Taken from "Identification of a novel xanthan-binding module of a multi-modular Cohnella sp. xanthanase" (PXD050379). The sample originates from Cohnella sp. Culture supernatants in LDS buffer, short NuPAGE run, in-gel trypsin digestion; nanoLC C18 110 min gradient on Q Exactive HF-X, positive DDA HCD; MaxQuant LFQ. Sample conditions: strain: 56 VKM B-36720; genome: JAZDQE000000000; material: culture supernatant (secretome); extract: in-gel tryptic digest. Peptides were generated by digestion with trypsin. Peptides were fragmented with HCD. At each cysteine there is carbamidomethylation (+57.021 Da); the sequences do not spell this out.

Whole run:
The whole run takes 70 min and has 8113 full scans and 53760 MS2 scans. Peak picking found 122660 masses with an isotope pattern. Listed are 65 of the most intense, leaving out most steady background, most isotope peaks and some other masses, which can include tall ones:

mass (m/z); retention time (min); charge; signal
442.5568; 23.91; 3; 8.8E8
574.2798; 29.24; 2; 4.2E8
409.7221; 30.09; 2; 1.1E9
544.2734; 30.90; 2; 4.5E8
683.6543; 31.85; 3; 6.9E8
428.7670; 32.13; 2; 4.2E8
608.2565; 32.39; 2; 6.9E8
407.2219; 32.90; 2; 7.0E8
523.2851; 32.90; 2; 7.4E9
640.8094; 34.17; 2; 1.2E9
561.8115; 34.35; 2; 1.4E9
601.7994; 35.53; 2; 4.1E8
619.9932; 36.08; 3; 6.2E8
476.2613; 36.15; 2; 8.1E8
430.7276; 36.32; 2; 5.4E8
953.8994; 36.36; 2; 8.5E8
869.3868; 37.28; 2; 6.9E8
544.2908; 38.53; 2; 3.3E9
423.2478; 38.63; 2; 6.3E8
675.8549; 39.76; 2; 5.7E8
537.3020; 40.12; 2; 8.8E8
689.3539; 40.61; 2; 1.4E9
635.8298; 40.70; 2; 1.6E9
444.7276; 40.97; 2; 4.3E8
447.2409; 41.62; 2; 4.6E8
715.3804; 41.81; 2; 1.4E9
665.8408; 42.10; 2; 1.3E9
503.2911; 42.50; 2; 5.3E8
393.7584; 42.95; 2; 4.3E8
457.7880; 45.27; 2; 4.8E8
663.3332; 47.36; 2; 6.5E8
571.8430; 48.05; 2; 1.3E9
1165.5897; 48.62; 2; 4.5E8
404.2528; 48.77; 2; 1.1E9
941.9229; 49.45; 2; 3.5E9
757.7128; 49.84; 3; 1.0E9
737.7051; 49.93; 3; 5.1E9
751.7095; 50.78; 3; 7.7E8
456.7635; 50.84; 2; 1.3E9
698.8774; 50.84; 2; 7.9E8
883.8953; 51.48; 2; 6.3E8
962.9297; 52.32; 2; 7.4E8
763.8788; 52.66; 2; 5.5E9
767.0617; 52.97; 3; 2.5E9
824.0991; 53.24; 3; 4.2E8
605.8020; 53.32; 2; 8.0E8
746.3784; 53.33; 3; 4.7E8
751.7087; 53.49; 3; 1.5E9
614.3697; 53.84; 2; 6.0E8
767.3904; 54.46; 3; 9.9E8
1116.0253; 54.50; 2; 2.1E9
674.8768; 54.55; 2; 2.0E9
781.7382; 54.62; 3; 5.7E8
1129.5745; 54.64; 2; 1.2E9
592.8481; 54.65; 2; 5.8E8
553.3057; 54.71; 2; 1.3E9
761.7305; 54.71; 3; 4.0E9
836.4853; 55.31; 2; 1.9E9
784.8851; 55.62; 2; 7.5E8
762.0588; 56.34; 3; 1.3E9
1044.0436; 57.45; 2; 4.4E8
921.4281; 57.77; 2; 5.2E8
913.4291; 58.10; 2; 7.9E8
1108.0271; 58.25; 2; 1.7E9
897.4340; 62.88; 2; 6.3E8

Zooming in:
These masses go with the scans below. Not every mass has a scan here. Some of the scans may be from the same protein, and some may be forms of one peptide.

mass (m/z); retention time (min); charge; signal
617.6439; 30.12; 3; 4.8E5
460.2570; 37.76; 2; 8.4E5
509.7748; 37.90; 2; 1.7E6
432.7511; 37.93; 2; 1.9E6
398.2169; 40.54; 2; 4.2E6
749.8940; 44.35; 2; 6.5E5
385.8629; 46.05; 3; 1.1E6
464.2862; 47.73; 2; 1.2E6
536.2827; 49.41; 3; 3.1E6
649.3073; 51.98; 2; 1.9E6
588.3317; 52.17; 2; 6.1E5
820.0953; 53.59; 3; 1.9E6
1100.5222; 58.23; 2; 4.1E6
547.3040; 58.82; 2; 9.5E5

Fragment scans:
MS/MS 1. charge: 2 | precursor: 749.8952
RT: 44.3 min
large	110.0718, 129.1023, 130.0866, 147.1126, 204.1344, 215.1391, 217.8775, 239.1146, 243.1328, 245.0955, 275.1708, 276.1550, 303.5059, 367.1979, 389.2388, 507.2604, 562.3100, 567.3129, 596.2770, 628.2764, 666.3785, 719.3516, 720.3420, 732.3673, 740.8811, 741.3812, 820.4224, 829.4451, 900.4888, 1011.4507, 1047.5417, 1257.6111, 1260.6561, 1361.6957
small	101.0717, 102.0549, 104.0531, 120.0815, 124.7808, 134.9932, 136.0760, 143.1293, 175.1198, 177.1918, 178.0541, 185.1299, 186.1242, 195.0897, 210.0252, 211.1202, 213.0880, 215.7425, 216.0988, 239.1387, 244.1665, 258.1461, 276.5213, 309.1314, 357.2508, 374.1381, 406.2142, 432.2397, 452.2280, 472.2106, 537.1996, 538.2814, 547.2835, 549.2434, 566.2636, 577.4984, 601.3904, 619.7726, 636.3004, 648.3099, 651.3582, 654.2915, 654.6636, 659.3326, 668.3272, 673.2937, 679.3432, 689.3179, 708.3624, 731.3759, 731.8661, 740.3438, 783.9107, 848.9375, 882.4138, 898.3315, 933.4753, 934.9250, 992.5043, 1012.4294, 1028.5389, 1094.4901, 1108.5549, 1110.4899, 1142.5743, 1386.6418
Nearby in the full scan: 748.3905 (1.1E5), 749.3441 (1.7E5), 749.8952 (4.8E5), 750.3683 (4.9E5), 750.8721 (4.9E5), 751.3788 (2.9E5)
Candidates:
- HTNVNIALETMAGK 90%
Annotation:
147.1126: y1
204.1344: y2
275.1708: y3
406.2142: y4
507.2604: y5
636.3004: y6
820.4224: y8
1047.5417: y10
1260.6561: y12
1361.6957: y13
239.1146: b2
452.2280: b4
566.2636: b5
679.3432: b6
432.2397: b8++
992.5043: b9
547.2835: b10++
129.1023: y1-H2O
130.0866: y1-NH3
186.1242: y2-H2O
258.1461: y3-NH3
731.3759: y7-H2O
549.2434: b5-NH3
732.3673: b7-H2O
538.2814: b10-H2O++
668.3272: b13-NH3++
211.1202: a2
651.3582: a6
740.8811: prec-H2O++
741.3812: prec-NH3++
185.1299: internal IA
216.0988: internal TN
102.0549: immonium E
104.0531: immonium M
110.0718: immonium H
Probably mixed in: IEDNQAYVSLGYK, charge 2, m/z 750.37; its peaks: b2 243.1328, y3 367.1979, y5 567.3129, y6 666.3785, y7 829.4451, y9 1028.5389, y10 1142.5743, y11 1257.6111, y12 1386.6418

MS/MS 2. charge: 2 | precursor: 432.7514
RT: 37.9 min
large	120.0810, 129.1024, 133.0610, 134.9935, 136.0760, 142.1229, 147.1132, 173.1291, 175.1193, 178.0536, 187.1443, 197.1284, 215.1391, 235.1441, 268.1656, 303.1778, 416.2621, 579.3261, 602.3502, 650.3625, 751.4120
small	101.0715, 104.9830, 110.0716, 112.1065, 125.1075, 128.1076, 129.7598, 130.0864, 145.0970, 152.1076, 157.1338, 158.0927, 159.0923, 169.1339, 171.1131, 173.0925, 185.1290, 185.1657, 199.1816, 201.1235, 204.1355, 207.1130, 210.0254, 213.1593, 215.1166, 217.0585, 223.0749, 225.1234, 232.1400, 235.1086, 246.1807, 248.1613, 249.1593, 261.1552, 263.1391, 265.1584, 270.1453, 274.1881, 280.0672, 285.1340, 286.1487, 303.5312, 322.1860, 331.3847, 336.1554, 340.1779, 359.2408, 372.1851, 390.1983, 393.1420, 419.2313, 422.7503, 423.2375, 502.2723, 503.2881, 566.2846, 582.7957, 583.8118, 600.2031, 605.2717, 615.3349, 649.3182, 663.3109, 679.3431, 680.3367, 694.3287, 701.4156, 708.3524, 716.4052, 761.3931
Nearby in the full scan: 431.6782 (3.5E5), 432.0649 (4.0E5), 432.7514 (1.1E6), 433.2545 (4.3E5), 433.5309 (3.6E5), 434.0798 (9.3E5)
Candidates:
- LTAYLAGR 99%
Annotation:
175.1193: y1
232.1400: y2
303.1778: y3
416.2621: y4
579.3261: y5
650.3625: y6
751.4120: y7
215.1391: b2
158.0927: y1-NH3
215.1166: y2-NH3
286.1487: y3-NH3
197.1284: b2-H2O
268.1656: b3-H2O
187.1443: a2
145.0970: internal TA-CO
157.1338: internal LA-CO
173.0925: internal TA
185.1290: internal LA
207.1130: internal AY-CO
235.1086: internal AY
336.1554: internal TAY
419.2313: internal AYLA
136.0760: immonium Y

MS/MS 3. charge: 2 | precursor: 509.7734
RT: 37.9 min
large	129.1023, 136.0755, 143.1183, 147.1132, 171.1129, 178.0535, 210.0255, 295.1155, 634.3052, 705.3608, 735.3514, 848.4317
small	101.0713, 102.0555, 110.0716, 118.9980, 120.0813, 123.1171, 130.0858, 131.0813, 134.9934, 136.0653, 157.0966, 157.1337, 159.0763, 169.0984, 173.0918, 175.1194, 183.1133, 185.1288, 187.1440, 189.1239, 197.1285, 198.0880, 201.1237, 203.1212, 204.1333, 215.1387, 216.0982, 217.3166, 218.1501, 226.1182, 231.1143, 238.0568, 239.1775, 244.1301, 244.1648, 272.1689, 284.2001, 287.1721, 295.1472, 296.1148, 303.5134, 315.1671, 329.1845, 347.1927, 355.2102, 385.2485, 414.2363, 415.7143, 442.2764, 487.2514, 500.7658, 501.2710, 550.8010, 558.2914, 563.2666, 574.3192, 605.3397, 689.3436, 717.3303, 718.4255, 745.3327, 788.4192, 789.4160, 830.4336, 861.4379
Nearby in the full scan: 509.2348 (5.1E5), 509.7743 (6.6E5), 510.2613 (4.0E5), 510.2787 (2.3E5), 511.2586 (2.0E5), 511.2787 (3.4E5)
Candidates:
- GLLTATDEAK 99%
Annotation:
147.1132: y1
218.1501: y2
347.1927: y3
563.2666: y5
634.3052: y6
735.3514: y7
848.4317: y8
171.1129: b2
284.2001: b3
385.2485: b4
129.1023: y1-H2O
130.0858: y1-NH3
201.1237: y2-NH3
329.1845: y3-H2O
830.4336: y8-H2O
415.7143: y8-H2O++
143.1183: a2
500.7658: prec-H2O++
102.0555: immonium E

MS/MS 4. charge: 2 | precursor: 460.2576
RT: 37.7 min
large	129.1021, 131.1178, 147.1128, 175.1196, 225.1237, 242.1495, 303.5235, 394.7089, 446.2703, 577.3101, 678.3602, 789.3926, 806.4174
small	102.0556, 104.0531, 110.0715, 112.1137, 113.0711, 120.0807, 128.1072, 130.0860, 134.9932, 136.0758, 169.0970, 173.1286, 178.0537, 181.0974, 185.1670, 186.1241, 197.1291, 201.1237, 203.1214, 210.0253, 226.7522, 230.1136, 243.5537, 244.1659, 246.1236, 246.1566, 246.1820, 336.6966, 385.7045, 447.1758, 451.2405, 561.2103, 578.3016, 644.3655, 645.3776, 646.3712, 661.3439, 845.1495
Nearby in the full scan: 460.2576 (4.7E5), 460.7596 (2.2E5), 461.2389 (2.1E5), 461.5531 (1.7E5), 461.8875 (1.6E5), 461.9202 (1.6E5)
Candidates:
- IQTMSLAR 98%
Annotation:
175.1196: y1
246.1566: y2
446.2703: y4
577.3101: y5
678.3602: y6
806.4174: y7
242.1495: b2
789.3926: y7-NH3
394.7089: y7-H2O++
225.1237: b2-NH3
173.1286: internal SL-CO
201.1237: internal SL
230.1136: internal QT
104.0531: immonium M

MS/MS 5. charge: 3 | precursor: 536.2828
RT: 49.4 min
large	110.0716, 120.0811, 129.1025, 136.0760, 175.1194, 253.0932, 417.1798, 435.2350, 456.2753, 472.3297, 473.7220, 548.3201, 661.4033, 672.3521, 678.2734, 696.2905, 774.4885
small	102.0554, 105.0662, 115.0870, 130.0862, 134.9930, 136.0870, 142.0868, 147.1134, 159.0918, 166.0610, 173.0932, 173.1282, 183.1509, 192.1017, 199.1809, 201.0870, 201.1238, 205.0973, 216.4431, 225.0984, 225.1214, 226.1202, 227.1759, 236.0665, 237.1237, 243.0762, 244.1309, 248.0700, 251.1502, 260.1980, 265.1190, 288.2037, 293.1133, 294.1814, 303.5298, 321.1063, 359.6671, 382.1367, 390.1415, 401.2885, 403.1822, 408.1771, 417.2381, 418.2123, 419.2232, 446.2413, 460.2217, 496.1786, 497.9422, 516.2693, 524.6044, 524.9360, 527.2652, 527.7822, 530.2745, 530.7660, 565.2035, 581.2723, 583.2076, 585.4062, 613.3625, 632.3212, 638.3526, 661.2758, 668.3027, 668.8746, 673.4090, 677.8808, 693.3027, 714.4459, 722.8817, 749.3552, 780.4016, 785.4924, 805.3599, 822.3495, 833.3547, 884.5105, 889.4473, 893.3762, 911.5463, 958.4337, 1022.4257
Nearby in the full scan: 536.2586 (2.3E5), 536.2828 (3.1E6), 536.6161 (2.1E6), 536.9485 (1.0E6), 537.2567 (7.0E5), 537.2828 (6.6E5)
Candidates:
- ERPM(ox)YEAEIALLR 99%
Annotation:
175.1194: y1
288.2037: y2
401.2885: y3
472.3297: y4
585.4062: y5
714.4459: y6
785.4924: y7
192.1017: b3++
693.3027: b5
822.3495: b6
893.3762: b7
1022.4257: b8
958.4337: b8-CH4SO
102.0554: a1
530.2745: prec-H2O+++
136.0760: immonium Y

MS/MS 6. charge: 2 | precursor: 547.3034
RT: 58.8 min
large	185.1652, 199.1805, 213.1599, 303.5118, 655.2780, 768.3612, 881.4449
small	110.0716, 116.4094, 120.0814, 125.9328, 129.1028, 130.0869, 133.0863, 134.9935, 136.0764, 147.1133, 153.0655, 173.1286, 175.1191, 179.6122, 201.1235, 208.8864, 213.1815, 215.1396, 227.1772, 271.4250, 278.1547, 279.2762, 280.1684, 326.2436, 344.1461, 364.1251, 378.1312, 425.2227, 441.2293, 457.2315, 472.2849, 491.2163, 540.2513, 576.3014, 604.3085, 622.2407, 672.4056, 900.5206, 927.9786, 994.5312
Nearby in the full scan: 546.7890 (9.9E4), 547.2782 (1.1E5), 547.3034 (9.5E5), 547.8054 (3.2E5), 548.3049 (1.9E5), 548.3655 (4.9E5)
Candidates:
- VLIIDDFMK 99%
Annotation:
147.1133: y1
278.1547: y2
425.2227: y3
540.2513: y4
655.2780: y5
768.3612: y6
881.4449: y7
441.2293: y7++
994.5312: y8
213.1599: b2
326.2436: b3
129.1028: y1-H2O
130.0869: y1-NH3
185.1652: a2
199.1805: internal LI-CO
227.1772: internal LI
344.1461: internal IDD
378.1312: internal DDF
457.2315: internal IIDD
491.2163: internal IDDF
120.0814: immonium F

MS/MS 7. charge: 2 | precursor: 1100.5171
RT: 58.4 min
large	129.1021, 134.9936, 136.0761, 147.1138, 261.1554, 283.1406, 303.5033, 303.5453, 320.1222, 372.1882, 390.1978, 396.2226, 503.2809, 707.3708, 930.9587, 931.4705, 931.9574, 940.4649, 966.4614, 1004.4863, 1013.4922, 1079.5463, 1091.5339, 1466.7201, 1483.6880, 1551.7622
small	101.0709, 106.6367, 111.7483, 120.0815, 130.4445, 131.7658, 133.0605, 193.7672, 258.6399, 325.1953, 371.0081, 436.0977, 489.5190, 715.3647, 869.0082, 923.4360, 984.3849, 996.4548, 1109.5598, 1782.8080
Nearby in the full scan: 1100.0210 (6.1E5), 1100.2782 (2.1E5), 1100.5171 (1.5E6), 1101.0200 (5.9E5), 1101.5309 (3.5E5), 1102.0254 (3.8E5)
Candidates: unassigned

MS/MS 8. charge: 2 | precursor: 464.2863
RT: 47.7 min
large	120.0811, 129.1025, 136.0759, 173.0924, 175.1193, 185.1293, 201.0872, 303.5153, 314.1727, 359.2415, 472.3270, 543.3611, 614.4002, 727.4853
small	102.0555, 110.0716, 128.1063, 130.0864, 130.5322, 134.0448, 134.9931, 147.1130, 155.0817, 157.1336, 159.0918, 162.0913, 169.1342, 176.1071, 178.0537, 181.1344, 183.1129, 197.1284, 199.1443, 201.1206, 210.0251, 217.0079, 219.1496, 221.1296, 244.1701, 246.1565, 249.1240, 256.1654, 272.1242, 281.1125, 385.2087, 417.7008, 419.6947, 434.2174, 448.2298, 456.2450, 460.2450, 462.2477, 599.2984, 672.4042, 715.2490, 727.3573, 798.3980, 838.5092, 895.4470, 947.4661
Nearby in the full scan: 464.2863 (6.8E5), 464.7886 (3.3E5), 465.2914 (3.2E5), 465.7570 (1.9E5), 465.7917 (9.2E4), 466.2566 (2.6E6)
Candidates:
- AELAAIIAR 99%
Annotation:
175.1193: y1
246.1565: y2
359.2415: y3
472.3270: y4
543.3611: y5
614.4002: y6
727.4853: y7
201.0872: b2
314.1727: b3
385.2087: b4
456.2450: b5
838.5092: y8-H2O
173.0924: a2
157.1336: internal LA-CO
185.1293: internal LA
256.1654: internal LAA
102.0555: immonium E

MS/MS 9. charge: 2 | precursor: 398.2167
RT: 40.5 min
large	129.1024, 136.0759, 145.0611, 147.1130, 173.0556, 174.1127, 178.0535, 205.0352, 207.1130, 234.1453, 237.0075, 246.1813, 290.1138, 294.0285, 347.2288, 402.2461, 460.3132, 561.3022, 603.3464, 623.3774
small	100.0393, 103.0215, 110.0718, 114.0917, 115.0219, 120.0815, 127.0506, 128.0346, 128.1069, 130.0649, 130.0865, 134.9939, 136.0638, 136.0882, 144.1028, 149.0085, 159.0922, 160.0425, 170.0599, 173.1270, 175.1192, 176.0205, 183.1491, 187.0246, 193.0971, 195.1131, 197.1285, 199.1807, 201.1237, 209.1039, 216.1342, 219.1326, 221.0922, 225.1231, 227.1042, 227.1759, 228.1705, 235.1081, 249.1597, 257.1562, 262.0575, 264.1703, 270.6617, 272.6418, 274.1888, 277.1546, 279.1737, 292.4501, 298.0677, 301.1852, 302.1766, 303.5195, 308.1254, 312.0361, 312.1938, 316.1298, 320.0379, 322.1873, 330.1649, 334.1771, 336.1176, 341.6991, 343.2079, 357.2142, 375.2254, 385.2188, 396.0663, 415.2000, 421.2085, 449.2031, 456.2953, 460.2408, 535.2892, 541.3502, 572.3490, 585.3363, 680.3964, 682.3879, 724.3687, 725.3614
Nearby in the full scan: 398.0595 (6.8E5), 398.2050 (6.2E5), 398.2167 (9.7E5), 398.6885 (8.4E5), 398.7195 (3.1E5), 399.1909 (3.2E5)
Candidates:
- YGDLTVK 40%
Annotation:
147.1130: y1
246.1813: y2
347.2288: y3
460.3132: y4
221.0922: b2
336.1176: b3
449.2031: b4
129.1024: y1-H2O
130.0865: y1-NH3
228.1705: y2-H2O
193.0971: a2
308.1254: a3
421.2085: a4
330.1649: internal DLT
136.0759: immonium Y

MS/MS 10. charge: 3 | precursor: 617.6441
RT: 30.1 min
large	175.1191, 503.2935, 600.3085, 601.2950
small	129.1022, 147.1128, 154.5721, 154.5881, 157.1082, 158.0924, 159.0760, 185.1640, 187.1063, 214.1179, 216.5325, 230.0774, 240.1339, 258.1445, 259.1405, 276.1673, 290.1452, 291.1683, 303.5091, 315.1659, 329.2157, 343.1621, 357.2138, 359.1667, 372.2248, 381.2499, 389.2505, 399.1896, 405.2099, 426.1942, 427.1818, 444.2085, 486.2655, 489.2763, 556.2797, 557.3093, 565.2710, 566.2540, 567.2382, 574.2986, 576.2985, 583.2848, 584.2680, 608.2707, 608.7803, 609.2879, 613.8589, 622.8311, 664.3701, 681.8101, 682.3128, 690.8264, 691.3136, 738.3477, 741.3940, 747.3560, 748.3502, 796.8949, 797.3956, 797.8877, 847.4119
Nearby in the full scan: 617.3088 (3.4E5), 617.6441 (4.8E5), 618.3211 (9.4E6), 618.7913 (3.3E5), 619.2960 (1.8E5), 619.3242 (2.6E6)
Candidates:
- ASVVLGTHTHVQTNDDR via the M+1 peak 80%
Annotation:
175.1191: y1
290.1452: y2
690.8264: y12++
747.3560: y13++
796.8949: y14++
159.0760: b2
258.1445: b3
357.2138: b4
157.1082: y1-H2O
158.0924: y1-NH3
681.8101: y12-H2O++
682.3128: y12-NH3++
738.3477: y13-H2O++
240.1339: b3-H2O
329.2157: a4
797.3956: y14++ isotope

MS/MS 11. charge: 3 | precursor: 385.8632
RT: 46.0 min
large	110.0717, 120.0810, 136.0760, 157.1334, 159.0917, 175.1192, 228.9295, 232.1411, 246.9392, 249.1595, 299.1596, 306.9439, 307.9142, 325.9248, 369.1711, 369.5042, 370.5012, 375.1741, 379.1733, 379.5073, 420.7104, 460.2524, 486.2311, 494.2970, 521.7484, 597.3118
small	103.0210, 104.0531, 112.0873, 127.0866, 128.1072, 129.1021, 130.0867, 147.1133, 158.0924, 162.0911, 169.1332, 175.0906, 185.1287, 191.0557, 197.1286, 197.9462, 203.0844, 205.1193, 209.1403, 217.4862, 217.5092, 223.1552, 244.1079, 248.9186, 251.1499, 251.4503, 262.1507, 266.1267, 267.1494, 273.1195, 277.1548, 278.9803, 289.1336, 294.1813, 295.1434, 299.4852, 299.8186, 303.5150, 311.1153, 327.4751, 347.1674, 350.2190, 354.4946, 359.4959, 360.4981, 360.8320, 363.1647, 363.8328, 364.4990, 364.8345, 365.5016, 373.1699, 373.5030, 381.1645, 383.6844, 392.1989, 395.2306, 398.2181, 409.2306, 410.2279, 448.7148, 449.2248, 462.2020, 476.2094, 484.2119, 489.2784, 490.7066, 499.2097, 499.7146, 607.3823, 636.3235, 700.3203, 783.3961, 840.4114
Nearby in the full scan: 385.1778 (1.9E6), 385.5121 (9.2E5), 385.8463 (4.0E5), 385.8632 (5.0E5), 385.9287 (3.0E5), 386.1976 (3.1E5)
Candidates:
- IAMGWHLDGR 99%
Annotation:
175.1192: y1
232.1411: y2
347.1674: y3
460.2524: y4
597.3118: y5
299.1596: y5++
783.3961: y6
392.1989: y6++
840.4114: y7
420.7104: y7++
486.2311: y8++
521.7484: y9++
185.1287: b2
158.0924: y1-NH3
383.6844: y6-NH3++
157.1334: a2
104.0531: immonium M
110.0717: immonium H
112.0873: immonium R-NH3
159.0917: immonium W

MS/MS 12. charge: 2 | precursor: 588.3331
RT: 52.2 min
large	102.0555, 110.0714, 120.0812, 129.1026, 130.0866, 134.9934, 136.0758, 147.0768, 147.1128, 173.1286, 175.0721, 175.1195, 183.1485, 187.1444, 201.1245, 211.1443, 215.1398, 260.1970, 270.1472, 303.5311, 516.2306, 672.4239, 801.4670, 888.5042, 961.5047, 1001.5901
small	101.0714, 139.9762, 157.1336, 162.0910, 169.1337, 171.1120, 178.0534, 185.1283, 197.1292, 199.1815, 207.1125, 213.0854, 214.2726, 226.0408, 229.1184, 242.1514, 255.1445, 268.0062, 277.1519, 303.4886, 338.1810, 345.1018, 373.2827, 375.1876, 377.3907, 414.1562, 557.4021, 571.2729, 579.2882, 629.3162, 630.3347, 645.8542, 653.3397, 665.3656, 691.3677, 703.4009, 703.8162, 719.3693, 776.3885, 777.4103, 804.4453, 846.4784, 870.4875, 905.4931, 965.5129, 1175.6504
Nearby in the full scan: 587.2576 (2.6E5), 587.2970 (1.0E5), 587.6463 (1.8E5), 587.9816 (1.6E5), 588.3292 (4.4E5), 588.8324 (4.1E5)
Candidates:
- SSISEDLAIIK 99%
Annotation:
147.1128: y1
260.1970: y2
373.2827: y3
557.4021: y5
672.4239: y6
801.4670: y7
888.5042: y8
1001.5901: y9
175.0721: b2
375.1876: b4
129.1026: y1-H2O
130.0866: y1-NH3
870.4875: y8-H2O
270.1472: b3-H2O
147.0768: a2
1175.6504: prec
102.0555: immonium E

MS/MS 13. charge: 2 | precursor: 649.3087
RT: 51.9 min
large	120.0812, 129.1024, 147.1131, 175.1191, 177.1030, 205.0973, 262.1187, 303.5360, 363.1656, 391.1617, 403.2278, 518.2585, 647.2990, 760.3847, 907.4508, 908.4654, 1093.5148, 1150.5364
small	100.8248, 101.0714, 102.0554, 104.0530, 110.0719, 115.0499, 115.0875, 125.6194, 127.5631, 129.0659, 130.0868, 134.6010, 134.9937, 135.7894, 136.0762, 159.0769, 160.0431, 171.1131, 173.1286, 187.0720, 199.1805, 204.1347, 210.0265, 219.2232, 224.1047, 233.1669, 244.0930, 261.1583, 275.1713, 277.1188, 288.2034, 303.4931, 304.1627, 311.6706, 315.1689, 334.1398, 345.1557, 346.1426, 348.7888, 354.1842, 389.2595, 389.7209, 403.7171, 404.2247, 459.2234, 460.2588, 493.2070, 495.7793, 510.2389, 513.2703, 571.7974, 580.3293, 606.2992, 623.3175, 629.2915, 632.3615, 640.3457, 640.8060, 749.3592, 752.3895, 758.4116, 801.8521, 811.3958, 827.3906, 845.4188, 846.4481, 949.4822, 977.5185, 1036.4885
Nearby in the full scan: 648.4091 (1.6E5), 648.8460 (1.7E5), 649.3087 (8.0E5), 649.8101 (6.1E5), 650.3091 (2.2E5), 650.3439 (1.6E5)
Candidates:
- FGGEFLEDVER 99%
Annotation:
175.1191: y1
304.1627: y2
403.2278: y3
518.2585: y4
647.2990: y5
760.3847: y6
907.4508: y7
1036.4885: y8
1093.5148: y9
1150.5364: y10
205.0973: b2
262.1187: b3
391.1617: b4
629.2915: y5-H2O
510.2389: y8-NH3++
177.1030: a2
363.1656: a4
115.0499: internal GG
159.0769: internal GE-CO
187.0720: internal GE
233.1669: internal FL-CO
244.0930: internal GGE
261.1583: internal FL
277.1188: internal EF
334.1398: internal GEF
102.0554: immonium E
120.0812: immonium F

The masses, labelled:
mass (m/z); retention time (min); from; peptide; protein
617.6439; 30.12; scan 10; ASVVLGTHTHVQTNDDR via the M+1 peak (uncertain); TIGR00282 family metallophosphoesterase (A0ABT6TJL2), if the peptide is right
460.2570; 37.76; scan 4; IQTMSLAR; purR
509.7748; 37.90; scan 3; GLLTATDEAK; nfo
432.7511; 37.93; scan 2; LTAYLAGR; nfo
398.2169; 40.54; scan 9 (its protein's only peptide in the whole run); YGDLTVK (only a guess); AraC-like DNA-binding protein (A0A3D9KFF6), if the peptide is right (rests on one peptide)
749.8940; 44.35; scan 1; HTNVNIALETMAGK; nfo
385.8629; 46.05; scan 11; IAMGWHLDGR; TIGR00282 family metallophosphoesterase (A0ABT6TJL2)
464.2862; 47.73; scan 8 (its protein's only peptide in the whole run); AELAAIIAR; Ig-like domain-containing protein (A0ABT6TRN5) (rests on one peptide)
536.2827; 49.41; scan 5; ERPM(ox)YEAEIALLR; nfo
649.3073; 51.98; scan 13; FGGEFLEDVER; nfo
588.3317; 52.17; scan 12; SSISEDLAIIK; purR
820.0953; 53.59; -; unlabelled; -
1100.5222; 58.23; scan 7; unlabelled; -
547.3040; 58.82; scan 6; VLIIDDFMK; purR

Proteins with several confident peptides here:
- Scans 1, 2, 3, 5 and 13: 5 peptides of Probable endonuclease 4 (nfo, A0ABT6TKI4, Cohnella hashimotonis). These scans cover residues 14-23, 137-150, 270-282, 289-299 and 363-370 of its 376 residues.
- Scans 4, 6 and 12: 3 peptides of Pur operon repressor (purR, A0ABT6TRT6, Cohnella hashimotonis). These scans cover residues 39-49, 184-191 and 200-208 of its 275 residues.